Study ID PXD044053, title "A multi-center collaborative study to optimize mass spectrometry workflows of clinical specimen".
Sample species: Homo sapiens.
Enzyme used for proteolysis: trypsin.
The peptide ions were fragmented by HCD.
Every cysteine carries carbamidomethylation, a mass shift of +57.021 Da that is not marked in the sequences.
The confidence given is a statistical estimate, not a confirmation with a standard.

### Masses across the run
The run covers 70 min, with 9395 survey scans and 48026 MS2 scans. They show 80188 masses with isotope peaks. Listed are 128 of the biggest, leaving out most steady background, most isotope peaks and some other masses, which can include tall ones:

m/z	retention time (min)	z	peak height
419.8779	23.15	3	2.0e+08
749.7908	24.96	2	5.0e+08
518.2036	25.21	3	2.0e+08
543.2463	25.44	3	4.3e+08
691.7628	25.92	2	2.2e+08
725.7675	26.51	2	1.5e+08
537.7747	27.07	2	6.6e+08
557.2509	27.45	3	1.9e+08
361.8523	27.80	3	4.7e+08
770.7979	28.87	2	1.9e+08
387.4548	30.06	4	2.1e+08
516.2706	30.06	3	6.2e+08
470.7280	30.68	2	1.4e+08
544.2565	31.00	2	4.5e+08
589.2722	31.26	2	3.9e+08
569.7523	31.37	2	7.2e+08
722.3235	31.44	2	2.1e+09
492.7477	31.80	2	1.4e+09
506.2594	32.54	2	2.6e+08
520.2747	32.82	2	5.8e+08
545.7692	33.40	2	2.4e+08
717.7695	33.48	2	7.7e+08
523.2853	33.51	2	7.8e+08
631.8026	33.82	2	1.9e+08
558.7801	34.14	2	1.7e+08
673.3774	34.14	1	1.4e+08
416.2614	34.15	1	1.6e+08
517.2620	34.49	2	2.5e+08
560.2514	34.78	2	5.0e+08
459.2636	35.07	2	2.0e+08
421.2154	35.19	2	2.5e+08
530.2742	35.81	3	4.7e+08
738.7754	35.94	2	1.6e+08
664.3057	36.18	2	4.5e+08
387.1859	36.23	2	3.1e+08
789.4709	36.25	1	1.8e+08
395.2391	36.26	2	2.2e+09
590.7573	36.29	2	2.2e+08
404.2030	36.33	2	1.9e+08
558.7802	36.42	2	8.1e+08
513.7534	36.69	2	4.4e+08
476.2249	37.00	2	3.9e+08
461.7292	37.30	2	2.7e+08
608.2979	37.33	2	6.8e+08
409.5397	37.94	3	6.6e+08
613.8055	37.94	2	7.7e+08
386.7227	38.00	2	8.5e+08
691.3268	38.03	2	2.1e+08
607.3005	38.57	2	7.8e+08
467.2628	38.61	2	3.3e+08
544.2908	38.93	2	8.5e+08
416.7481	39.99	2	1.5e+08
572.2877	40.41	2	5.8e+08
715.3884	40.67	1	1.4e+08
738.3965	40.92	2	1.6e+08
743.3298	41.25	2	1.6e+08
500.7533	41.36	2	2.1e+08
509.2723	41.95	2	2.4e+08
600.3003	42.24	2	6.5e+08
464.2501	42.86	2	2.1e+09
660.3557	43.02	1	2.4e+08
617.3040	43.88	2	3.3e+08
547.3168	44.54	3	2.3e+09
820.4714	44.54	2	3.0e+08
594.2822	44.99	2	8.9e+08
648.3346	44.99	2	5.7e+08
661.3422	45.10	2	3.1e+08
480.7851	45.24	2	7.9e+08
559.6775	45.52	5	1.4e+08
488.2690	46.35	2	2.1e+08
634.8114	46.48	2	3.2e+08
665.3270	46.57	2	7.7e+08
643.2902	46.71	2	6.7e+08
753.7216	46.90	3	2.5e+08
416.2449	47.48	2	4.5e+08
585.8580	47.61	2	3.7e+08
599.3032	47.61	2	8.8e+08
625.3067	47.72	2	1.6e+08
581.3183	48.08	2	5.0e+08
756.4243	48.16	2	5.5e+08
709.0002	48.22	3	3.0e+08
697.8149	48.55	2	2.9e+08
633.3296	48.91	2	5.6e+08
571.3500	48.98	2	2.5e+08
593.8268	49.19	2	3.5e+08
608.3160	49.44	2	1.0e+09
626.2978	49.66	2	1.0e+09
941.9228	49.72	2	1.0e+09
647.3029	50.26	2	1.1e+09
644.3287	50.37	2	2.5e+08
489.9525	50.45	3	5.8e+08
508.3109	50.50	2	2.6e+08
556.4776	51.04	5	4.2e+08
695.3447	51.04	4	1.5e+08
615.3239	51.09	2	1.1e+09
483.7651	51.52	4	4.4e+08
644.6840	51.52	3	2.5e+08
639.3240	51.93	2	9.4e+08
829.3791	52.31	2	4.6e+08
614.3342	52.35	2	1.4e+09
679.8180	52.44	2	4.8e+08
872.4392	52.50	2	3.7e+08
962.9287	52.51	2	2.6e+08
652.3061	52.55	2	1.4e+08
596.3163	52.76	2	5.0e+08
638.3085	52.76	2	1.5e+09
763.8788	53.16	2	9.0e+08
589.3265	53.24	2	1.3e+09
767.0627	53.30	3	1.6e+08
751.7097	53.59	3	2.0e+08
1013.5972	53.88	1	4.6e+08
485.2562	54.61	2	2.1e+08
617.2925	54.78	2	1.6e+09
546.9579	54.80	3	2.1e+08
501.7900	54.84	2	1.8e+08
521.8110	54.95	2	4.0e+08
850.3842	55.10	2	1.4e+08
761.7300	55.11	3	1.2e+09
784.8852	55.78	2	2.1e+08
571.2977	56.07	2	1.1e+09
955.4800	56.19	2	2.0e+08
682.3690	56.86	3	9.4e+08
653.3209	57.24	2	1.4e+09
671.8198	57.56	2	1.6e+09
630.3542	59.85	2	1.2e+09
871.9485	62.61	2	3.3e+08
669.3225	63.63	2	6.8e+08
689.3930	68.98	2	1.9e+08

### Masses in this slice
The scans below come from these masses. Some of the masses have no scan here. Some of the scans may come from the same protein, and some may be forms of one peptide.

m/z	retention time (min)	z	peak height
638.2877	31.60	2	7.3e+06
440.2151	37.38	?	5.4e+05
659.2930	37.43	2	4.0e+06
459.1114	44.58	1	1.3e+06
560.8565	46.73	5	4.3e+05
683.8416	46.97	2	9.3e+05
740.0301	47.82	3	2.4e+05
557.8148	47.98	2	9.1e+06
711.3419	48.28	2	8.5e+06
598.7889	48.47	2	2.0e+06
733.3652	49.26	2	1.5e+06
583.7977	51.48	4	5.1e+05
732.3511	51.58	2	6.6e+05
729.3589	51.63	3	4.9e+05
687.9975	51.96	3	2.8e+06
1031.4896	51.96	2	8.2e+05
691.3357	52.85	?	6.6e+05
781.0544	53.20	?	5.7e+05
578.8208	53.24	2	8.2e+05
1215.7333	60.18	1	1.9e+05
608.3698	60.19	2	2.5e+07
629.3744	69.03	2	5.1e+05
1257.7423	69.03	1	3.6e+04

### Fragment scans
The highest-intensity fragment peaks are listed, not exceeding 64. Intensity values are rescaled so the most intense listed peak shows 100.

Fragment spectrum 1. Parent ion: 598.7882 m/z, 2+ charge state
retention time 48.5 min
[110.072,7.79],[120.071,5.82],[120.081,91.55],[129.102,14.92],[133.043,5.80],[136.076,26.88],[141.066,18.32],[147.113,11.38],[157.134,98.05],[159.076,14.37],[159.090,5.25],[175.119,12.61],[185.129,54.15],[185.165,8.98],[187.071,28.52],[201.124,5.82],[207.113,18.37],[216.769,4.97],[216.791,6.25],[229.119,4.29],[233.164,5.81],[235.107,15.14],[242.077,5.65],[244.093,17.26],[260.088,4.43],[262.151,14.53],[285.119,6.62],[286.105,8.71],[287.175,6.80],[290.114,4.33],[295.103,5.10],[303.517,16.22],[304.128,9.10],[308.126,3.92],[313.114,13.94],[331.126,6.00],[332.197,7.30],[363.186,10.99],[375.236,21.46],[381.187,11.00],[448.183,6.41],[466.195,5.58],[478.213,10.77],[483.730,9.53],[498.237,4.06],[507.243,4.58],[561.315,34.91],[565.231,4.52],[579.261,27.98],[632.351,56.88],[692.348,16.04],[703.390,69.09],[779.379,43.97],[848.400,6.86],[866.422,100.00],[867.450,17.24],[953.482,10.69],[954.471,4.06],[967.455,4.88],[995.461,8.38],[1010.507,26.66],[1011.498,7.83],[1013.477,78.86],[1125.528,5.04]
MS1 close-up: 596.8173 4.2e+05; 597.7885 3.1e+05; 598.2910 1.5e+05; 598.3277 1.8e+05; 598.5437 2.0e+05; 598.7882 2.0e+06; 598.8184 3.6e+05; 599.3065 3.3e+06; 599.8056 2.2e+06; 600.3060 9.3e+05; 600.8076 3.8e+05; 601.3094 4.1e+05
Likeliest peptide: ADGSYAAWLSR
Estimated probability: 99%
Labelled peaks: y6 (703.390), y5 (632.351), y4 (561.315), b2 (187.071), immonium Y (136.076), y9 (1010.507), y3 (375.236), b3 (244.093), y2 (262.151), a2 (159.076), b4-H2O (313.114), y1 (175.119), y8 (953.482), b4 (331.126), int. DGS-H2O (242.077), immonium W (159.090), y10 (1125.528), b6 (565.231), int. DGS (260.088), int. GSY-H2O (290.114), int. GSY (308.126)

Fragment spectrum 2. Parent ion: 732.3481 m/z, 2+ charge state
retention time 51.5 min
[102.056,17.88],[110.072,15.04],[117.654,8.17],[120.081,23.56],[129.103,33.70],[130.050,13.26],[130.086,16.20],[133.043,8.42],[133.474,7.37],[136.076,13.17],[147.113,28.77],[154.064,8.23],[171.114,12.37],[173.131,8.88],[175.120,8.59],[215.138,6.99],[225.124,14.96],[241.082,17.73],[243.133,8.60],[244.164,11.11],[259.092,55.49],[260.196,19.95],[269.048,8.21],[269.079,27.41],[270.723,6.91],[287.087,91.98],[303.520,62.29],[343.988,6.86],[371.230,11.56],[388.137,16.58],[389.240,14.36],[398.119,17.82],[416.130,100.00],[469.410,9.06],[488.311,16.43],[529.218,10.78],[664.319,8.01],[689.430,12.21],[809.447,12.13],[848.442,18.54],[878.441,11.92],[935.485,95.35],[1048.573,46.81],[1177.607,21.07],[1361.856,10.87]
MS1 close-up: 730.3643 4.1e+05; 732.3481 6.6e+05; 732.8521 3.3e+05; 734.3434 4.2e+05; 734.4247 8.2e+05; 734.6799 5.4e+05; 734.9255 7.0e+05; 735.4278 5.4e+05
Likeliest peptide: (+42.01)-DEELSCTVVELK
Estimated probability: 65%
Labelled peaks: b3 (416.130), y8 (935.485), b2 (287.087), a2 (259.092), y9 (1048.573), y1-H2O (129.103), y1 (147.113), b2-H2O (269.079), y10 (1177.607), y2 (260.196), y7 (848.442), immonium E (102.056), b3-H2O (398.119), a3 (388.137), y4 (488.311), y1-NH3 (130.086), int. EL-H2O (225.124), y3 (389.240), a1 (130.050), y3-H2O (371.230), b4 (529.218), int. EL (243.133), immonium C(cam) (133.043), int. EL-CO (215.138)

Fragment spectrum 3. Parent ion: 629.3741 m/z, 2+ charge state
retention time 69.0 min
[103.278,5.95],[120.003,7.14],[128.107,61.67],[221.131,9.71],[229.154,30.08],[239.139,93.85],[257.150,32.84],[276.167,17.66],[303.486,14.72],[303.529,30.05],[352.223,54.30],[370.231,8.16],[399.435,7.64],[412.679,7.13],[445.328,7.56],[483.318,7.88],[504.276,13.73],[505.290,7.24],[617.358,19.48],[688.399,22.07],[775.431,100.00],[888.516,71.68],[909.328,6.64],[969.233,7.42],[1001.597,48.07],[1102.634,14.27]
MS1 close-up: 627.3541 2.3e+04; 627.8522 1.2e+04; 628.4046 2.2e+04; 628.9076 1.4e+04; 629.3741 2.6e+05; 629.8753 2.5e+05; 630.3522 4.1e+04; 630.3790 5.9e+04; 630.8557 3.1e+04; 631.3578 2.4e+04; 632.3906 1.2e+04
Likeliest peptide: (+42.01)-ITLLSALVETR
Estimated probability: 85%
Labelled peaks: y7 (775.431), b2-H2O (239.139), y8 (888.516), a1 (128.107), b3-H2O (352.223), y9 (1001.597), b2 (257.150), a2 (229.154), y6 (688.399), y5 (617.358), y2 (276.167), y10 (1102.634), y4 (504.276), b3 (370.231), b4 (483.318)

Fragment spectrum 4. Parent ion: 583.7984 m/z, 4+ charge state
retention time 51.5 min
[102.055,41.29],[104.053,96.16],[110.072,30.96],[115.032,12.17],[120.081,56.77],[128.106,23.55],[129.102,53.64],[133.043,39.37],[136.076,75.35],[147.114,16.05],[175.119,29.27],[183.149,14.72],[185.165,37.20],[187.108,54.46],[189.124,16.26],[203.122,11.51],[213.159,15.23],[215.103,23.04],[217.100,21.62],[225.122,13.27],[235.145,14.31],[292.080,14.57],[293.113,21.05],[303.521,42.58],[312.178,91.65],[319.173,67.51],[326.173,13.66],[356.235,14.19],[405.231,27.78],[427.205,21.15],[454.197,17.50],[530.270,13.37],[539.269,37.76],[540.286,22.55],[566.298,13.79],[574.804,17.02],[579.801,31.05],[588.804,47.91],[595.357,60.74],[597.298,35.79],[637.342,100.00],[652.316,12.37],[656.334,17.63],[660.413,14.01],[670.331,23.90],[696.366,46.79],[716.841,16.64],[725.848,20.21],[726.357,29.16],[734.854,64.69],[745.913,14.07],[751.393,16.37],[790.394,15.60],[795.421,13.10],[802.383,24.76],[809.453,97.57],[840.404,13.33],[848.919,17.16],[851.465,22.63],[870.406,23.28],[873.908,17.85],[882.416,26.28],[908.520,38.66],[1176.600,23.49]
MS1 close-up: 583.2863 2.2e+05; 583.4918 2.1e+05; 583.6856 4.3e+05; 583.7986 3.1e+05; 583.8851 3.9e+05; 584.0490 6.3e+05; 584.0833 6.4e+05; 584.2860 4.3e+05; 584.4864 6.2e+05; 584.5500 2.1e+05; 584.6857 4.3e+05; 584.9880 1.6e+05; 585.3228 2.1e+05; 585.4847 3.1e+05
Likeliest peptide: (+42.01)-EGAIHREELVYELNPLDHR
Estimated probability: 70%
Labelled peaks: y5 (637.342), y2 (312.178), immonium Y (136.076), y5++ (319.173), b12++ (734.854), b10++ (588.804), immonium E (102.055), b9++ (539.269), b10-H2O++ (579.801), immonium H (110.072), y1 (175.119), b11++ (670.331), b10 (1176.600), y4 (540.286), y3 (427.205), b12-H2O++ (725.848), int. PLD (326.173), b9-H2O++ (530.270)

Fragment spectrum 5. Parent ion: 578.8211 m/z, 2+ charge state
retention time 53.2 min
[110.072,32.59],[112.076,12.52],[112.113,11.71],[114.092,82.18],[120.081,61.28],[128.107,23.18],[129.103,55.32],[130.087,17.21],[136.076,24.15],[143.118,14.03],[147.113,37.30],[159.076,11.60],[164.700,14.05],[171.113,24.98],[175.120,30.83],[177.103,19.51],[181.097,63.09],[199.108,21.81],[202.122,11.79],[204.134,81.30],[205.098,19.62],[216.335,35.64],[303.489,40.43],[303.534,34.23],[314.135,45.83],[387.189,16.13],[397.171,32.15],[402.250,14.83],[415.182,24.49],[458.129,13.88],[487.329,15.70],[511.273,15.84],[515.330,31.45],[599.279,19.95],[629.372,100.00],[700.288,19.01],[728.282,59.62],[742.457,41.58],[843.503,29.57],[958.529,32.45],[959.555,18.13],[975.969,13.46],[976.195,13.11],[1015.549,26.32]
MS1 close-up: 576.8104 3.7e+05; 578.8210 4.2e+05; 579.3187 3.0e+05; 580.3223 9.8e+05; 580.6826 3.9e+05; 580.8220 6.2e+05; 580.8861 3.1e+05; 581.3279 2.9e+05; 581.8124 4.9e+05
Likeliest peptide: (+42.01)-VGDTLNLNLR
Estimated probability: 90%
Labelled peaks: y5 (629.372), a1 (114.092), b2-H2O (181.097), b3 (314.135), y6 (742.457), y8 (958.529), b4-H2O (397.171), y4 (515.330), y1 (175.120), y7 (843.503), y9 (1015.549), a2 (171.113), b4 (415.182), b2 (199.108), a4 (387.189), y3 (402.250)

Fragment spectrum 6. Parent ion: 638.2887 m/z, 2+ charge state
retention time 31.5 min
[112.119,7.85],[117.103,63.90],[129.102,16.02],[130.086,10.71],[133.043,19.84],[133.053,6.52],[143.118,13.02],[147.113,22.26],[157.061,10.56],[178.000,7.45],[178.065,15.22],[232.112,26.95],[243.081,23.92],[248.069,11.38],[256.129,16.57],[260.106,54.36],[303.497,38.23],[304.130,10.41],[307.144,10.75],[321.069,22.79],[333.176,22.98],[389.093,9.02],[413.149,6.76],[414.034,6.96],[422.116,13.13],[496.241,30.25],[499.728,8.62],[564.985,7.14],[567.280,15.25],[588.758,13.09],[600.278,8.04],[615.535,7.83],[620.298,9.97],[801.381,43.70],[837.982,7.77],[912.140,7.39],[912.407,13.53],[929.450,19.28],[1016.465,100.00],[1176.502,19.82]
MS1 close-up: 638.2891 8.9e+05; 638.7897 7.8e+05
Likeliest peptide: VCSQYAAYGEK
Estimated probability: 99%
Labelled peaks: y9 (1016.465), b2 (260.106), y7 (801.381), y4 (496.241), a2 (232.112), y3 (333.176), y1 (147.113), immonium C(cam) (133.043), y10 (1176.502), y8 (929.450), y1-H2O (129.102), y5 (567.280), y8-NH3 (912.407), y10++ (588.758), int. CS (248.069), y1-NH3 (130.086), y6-H2O (620.298), y9-H2O++ (499.728)

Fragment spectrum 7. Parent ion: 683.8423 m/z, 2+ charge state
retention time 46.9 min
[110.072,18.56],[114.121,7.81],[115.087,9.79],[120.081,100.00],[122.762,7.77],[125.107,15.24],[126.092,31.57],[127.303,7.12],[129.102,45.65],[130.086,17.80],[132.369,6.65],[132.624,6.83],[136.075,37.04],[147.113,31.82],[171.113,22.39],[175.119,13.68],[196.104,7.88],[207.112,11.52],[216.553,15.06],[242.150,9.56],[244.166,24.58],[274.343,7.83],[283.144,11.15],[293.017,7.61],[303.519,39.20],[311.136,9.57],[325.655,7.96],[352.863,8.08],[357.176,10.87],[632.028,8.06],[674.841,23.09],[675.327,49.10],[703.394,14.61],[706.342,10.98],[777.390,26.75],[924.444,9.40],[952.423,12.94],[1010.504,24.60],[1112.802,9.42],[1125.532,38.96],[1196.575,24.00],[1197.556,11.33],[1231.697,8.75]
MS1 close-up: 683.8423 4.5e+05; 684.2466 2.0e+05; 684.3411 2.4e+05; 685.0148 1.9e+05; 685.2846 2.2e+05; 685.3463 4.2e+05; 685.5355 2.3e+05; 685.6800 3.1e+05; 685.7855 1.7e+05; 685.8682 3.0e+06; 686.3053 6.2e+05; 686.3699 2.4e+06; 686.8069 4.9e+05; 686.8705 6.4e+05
Likeliest peptide: (+42.01)-KADGSYAAWLSR
Estimated probability: 30%
Could also be: K(+42.01)ADGSYAAWLSR [5%]
The fragments leave the site open.
Labelled peaks (best match): precursor-NH3++ (675.327), y10 (1125.532), immonium Y (136.075), y9 (1010.504), y11 (1196.575), precursor-H2O++ (674.841), b1 (171.113), y6 (703.394), y1 (175.119), b3 (357.176), b2 (242.150)

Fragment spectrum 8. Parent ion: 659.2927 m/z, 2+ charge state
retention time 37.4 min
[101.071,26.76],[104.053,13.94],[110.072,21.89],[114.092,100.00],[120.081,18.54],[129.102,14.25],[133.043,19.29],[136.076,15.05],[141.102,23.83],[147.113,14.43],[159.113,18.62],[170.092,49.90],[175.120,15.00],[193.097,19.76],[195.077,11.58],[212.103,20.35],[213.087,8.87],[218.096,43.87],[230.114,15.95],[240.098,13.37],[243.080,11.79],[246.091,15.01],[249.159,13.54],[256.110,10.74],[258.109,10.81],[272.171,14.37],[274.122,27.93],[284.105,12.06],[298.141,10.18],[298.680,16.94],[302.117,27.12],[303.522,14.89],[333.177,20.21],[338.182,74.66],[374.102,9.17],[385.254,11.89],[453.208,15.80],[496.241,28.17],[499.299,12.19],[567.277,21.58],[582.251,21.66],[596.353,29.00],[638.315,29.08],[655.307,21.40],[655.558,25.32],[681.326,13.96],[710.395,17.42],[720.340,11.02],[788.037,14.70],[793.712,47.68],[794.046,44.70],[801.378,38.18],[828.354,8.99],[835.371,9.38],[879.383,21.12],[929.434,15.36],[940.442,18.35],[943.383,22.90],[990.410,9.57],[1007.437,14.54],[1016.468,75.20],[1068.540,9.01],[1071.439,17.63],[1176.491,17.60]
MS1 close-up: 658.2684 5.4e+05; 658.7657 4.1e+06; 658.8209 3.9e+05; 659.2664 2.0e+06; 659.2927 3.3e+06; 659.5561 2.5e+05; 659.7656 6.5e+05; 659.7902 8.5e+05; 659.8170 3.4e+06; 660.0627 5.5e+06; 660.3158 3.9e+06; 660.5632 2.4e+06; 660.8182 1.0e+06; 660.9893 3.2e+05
Compared with scan 6, the neutral mass is about 42.01 Da heavier. Shared peaks include scan 6's y1, y3, y4, y5, y7, y8, y9 and y10. Shifted by that mass: that scan's b2 to 302.117.
Likeliest peptide: (+42.01)-VCSQYAAYGEK
Estimated probability: 85%
Labelled peaks: a1 (114.092), y9 (1016.468), y7 (801.378), y6 (638.315), y4 (496.241), a2 (274.122), b2 (302.117), immonium Q (101.071), y5 (567.277), y3 (333.177), immonium C(cam) (133.043), y10 (1176.491), y8 (929.434), immonium Y (136.076), y1 (147.113), y1-H2O (129.102), b2-H2O (284.105)

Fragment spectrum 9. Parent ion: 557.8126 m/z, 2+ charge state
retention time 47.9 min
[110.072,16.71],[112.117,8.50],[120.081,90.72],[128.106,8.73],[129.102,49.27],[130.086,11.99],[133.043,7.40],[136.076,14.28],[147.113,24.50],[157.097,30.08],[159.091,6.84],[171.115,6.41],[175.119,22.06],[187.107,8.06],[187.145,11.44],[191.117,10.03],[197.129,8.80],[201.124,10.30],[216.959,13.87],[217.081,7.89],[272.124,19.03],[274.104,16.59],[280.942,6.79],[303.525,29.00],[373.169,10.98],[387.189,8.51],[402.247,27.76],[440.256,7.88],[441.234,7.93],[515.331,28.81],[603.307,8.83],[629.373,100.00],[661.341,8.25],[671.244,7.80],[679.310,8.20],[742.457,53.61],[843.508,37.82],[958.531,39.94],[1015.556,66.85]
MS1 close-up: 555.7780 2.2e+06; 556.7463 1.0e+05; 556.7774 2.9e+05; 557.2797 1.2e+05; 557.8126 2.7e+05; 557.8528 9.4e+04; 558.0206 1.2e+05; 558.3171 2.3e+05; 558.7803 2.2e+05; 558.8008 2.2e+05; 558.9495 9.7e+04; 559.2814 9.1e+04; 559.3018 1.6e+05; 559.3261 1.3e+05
Against scan 5, this peptide measures about 42.02 Da lighter. Shared peaks include scan 5's y1, y3, y4, y5, y6, y7, y8 and y9. Moved by the same mass: that scan's b2 to 157.097, b3 to 272.124, b4 to 373.169.
Likeliest peptide: VGDTLNLNLR
Estimated probability: 99%
Labelled peaks: y5 (629.373), y9 (1015.556), y6 (742.457), a2 (129.102), y8 (958.531), y7 (843.508), b2 (157.097), y4 (515.331), y3 (402.247), y1 (175.119), b3 (272.124), int. GDT (274.104), b4 (373.169), int. GDTL (387.189), int. DT (217.081)

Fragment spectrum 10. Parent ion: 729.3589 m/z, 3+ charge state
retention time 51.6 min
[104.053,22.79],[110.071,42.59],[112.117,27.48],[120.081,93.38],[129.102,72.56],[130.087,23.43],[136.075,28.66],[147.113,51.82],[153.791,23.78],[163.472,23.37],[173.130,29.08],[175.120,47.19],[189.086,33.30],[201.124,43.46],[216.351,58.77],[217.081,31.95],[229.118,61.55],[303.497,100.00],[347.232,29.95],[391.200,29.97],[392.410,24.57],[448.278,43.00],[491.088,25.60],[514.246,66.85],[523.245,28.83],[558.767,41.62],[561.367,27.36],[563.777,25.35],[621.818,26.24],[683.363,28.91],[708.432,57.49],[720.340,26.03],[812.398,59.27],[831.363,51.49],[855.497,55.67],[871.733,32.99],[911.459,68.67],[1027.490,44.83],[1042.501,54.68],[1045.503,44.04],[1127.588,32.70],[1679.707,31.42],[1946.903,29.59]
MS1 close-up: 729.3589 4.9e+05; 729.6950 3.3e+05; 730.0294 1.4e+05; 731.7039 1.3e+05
Likeliest peptide: (+42.01)-MRPSTDTITVMVENSHGLR
Estimated probability: 80%
Labelled peaks: y8 (911.459), b4 (514.246), y7 (812.398), y9 (1042.501), b7 (831.363), y1 (175.120), b9-H2O (1027.490), b9 (1045.503), immonium H (110.071), y6 (683.363), b9++ (523.245), y11++ (621.818), b10-H2O++ (563.777), immonium M (104.053)

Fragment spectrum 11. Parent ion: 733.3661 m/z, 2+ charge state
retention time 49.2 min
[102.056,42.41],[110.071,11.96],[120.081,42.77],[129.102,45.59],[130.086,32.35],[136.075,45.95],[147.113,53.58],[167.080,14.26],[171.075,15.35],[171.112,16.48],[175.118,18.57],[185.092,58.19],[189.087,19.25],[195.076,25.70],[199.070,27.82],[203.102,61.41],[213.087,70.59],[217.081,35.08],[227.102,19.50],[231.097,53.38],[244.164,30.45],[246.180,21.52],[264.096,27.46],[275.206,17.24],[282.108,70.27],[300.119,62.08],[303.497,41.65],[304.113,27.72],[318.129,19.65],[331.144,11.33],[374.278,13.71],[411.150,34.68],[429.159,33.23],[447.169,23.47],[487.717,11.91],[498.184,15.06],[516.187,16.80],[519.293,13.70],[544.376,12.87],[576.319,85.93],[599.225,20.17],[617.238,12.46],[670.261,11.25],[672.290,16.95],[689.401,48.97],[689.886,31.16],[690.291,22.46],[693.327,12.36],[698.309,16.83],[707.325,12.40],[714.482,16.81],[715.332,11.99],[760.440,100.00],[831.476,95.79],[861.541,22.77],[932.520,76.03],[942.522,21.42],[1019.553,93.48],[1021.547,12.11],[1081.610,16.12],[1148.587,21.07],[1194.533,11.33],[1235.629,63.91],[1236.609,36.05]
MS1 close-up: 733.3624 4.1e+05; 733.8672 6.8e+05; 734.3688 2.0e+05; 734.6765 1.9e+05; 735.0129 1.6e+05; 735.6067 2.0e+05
Likeliest peptide: (+42.01)-STSESTAALGCLVK
Estimated probability: 85%
Labelled peaks: y7 (760.440), y8 (831.476), y10 (1019.553), y5 (576.319), y9 (932.520), b2-H2O (213.087), y12 (1235.629), b3-H2O (300.119), a2 (203.102), y1 (147.113), b2 (231.097), y6 (689.401), y1-H2O (129.102), a1 (102.056), int. SE (217.081), b4-H2O (429.159), y1-NH3 (130.086), int. SE-H2O (199.070), int. SES (304.113), b4 (447.169), y2 (246.180), y11 (1148.587), b3 (318.129), int. TS (189.087), b5-H2O (516.187), int. LG (171.112), int. TS-H2O (171.075), y4 (519.293), b6-H2O (617.238), int. LGC (331.144)

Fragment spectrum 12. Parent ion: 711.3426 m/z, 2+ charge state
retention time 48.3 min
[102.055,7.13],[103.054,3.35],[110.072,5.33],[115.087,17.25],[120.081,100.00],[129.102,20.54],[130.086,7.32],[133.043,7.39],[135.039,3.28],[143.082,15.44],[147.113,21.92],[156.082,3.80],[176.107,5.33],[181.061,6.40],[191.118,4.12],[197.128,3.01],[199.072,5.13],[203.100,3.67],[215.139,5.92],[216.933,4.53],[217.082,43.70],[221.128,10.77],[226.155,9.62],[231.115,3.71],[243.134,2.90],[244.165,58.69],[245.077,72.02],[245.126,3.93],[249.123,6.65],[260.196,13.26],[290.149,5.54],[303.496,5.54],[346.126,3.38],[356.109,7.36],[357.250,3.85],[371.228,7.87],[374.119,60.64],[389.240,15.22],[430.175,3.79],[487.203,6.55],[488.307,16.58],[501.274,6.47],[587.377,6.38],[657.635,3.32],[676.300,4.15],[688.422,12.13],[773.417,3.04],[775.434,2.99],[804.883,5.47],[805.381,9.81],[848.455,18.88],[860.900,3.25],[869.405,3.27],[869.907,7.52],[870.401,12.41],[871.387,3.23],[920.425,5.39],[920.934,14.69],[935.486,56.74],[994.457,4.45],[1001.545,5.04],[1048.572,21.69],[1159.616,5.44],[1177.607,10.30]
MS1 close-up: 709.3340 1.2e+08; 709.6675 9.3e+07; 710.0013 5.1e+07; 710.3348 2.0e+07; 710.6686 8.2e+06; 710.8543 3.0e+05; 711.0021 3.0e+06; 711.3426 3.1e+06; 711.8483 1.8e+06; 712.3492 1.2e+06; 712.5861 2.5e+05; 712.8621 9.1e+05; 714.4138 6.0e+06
Likeliest peptide: DEELSCTVVELK
Estimated probability: 99%
Labelled peaks: b2 (245.077), b3 (374.119), y8 (935.486), a2 (217.082), y1 (147.113), y9 (1048.572), y1-H2O (129.102), y7 (848.455), y4 (488.307), y3 (389.240), y2 (260.196), y6 (688.422), y10 (1177.607), y3-H2O (371.228), immonium C(cam) (133.043), b3-H2O (356.109), y1-NH3 (130.086), immonium E (102.055), b4 (487.203), y5 (587.377), int. EL-CO (215.139), a3 (346.126), int. EL (243.134)

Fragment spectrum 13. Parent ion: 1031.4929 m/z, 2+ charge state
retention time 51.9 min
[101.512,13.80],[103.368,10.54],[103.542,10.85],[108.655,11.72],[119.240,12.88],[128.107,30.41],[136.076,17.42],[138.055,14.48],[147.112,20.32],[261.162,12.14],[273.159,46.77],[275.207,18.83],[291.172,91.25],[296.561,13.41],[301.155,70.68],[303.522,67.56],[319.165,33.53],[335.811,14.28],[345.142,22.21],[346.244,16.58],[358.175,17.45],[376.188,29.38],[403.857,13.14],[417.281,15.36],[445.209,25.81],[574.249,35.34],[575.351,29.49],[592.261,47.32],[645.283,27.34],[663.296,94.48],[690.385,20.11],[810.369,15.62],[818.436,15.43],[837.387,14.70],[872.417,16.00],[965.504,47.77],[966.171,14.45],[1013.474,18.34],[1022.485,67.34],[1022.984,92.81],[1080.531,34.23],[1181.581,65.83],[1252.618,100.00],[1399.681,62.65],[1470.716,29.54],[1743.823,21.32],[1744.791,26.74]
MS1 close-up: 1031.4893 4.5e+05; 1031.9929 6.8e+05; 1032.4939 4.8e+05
Likeliest peptide: (+42.01)-LYGSEAFATDFQDSAAAKK
Estimated probability: 85%
Labelled peaks: y12 (1252.618), b6 (663.296), precursor-NH3++ (1022.984), a2 (291.172), b2-H2O (301.155), precursor-H2O++ (1022.485), y11 (1181.581), y13 (1399.681), y9 (965.504), b5 (592.261), b5-H2O (574.249), y10 (1080.531), b2 (319.165), a1 (128.107), y14 (1470.716), y6 (575.351), b3 (376.188), b6-H2O (645.283), b4-H2O (445.209), int. GSEA (345.142), y17 (1743.823), y1 (147.112), y7 (690.385), y2 (275.207), b3-H2O (358.175), immonium Y (136.076), y3 (346.244), y17++ (872.417), b7 (810.369), y8 (818.436), y4 (417.281)

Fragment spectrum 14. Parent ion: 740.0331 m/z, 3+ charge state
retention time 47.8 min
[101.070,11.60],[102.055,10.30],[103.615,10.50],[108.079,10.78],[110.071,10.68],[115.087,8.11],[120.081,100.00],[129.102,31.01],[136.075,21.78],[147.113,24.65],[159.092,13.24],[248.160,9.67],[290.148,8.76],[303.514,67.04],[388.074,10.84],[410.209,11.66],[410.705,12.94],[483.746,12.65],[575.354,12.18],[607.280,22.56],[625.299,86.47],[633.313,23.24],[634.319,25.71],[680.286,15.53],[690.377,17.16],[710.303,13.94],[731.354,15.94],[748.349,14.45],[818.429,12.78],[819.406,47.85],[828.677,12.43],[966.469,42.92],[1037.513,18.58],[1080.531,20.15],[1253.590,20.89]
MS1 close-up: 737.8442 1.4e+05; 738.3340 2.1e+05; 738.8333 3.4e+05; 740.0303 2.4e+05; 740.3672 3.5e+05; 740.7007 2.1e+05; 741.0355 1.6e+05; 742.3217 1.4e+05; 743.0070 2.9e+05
Against scan 13, this peptide measures about 156.11 Da heavier. Shared peaks include scan 13's y1, y6, y7, y8 and y10. Moved by the same mass: that scan's b6 to 819.406 (b7 here), b7 to 966.469 (b8 here).
Likeliest peptide: (+42.01)-RLYGSEAFATDFQDSAAAKK
Estimated probability: 60%
Labelled peaks: immonium F (120.081), b7 (819.406), b8 (966.469), y1-H2O (129.102), y1 (147.113), immonium Y (136.075), b11 (1253.590), y10 (1080.531), b9 (1037.513), y7 (690.377), b6 (748.349), y8 (818.429), b8++ (483.746), y6 (575.354), b7++ (410.209), immonium Q (101.070), immonium E (102.055)

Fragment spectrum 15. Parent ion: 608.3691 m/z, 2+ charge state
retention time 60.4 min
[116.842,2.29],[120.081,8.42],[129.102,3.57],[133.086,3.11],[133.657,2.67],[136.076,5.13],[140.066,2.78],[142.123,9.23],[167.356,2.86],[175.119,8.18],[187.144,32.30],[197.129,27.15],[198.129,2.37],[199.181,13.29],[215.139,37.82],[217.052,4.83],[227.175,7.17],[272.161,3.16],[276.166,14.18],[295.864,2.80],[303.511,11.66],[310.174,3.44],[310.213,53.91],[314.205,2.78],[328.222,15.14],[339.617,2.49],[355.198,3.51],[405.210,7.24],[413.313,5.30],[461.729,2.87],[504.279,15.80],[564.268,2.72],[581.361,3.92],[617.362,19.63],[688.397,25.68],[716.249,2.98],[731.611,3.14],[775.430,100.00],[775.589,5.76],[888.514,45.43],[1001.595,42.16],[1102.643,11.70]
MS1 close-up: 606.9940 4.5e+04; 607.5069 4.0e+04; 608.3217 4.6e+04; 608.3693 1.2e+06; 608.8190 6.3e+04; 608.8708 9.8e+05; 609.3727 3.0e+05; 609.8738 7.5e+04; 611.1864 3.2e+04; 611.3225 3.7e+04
Relative to scan 3, the neutral mass is about 42.01 Da lighter. Shared peaks include scan 3's y2, y4, y5, y6, y7, y8, y9 and y10. Moved by the same mass: that scan's b2 to 215.139, b3 to 328.222.
Likeliest peptide: ITLLSALVETR
Estimated probability: 99%
Labelled peaks: y7 (775.430), b3-H2O (310.213), y8 (888.514), y9 (1001.595), b2 (215.139), a2 (187.144), b2-H2O (197.129), y6 (688.397), y5 (617.362), y4 (504.279), b3 (328.222), y2 (276.166), int. LL-CO (199.181), y10 (1102.643), y1 (175.119), y3 (405.210), int. LL (227.175), b6-H2O (581.361), int. LSA (272.161), int. LLS (314.205)

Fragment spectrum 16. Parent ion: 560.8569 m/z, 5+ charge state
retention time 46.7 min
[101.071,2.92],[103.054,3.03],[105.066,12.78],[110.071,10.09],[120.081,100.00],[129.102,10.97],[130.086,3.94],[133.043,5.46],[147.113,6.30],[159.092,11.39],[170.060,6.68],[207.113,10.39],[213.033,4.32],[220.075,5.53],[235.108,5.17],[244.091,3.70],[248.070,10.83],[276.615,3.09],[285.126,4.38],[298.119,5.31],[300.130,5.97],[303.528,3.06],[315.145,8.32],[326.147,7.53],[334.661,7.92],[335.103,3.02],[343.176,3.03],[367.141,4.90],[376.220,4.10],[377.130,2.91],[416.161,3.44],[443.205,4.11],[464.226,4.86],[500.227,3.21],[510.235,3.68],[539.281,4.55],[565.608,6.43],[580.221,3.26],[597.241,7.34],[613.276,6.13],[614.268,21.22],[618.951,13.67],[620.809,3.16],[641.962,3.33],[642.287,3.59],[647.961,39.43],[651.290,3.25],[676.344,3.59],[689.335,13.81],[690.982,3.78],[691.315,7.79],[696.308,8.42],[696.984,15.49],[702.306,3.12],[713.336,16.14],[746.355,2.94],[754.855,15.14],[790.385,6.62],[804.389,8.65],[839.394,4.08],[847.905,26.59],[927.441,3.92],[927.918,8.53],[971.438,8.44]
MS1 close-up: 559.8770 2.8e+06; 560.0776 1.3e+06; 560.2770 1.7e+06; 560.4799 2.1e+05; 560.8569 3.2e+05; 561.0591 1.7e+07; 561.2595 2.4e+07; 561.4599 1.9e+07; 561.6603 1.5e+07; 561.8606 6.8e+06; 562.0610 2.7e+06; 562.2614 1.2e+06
Likeliest peptide: WQE(-18.01)GNVFSCSVM(+15.99)HEALHNHYTQK
Estimated probability: 65%
Could also be: W(+15.99)QE(-18.01)GNVFSCSVMHEALHNHYTQK [20%]
The fragments leave the site open.
Labelled peaks (best match): immonium F (120.081), y11++ (689.335), immonium W (159.092), y1-H2O (129.102), immonium H (110.071), b6 (696.308), b2 (315.145), b5 (597.241), y6 (790.385), y1 (147.113), immonium C(cam) (133.043), b2-NH3 (298.119), y7++ (464.226), y4 (539.281), y3 (376.220), y1-NH3 (130.086), y7 (927.441), y5 (676.344), b5-NH3 (580.221), y10++ (620.809), y17+++ (702.306), int. SCS (335.103), immonium Q (101.071)

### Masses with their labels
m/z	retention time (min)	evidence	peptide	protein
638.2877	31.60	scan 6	VCSQYAAYGEK	GC
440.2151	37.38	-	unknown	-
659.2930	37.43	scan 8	(+42.01)-VCSQYAAYGEK	GC
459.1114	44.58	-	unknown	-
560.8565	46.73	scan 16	WQE(-18.01)GNVFSCSVM(+15.99)HEALHNHYTQK (site uncertain)	IGHG4
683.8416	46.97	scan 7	(+42.01)-KADGSYAAWLSR (only a guess)	C4A (or a close relative), if the peptide is right
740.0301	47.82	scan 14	(+42.01)-RLYGSEAFATDFQDSAAAKK (uncertain)	SERPINA3, if the peptide is right
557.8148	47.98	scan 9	VGDTLNLNLR	C4A (or a close relative)
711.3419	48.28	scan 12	DEELSCTVVELK	SERPINA3
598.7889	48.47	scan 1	ADGSYAAWLSR	C4A (or a close relative)
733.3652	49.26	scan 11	(+42.01)-STSESTAALGCLVK	IGHG2 (or a close relative)
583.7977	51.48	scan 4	(+42.01)-EGAIHREELVYELNPLDHR (uncertain)	C4A (or a close relative), if the peptide is right
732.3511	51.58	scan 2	(+42.01)-DEELSCTVVELK (uncertain)	SERPINA3, if the peptide is right
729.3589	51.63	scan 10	(+42.01)-MRPSTDTITVMVENSHGLR (uncertain)	C4A (or a close relative), if the peptide is right
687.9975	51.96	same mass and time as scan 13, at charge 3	(+42.01)-LYGSEAFATDFQDSAAAKK	SERPINA3
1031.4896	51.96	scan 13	(+42.01)-LYGSEAFATDFQDSAAAKK	SERPINA3
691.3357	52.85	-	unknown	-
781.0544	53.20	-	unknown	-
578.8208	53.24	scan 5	(+42.01)-VGDTLNLNLR	C4A (or a close relative)
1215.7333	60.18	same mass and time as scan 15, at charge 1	ITLLSALVETR	SERPINA3
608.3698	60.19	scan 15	ITLLSALVETR	SERPINA3
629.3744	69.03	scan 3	(+42.01)-ITLLSALVETR	SERPINA3
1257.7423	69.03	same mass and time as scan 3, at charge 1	(+42.01)-ITLLSALVETR	SERPINA3

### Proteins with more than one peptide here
- Scans 1, 5 and 9: 2 peptides of Complement C4-A (C4A, P0C0L4). These scans cover residues 485-494 and 1062-1072 of its 1744 residues. Each could also come from a close relative. Scans 4, 7 and 10 may belong here too.
- Scans 3, 12, 13 and 15: 3 peptides of Alpha-1-antichymotrypsin (SERPINA3, P01011). These scans cover residues 160-178, 256-267 and 380-390 of its 423 residues. Scans 2 and 14 may belong here too.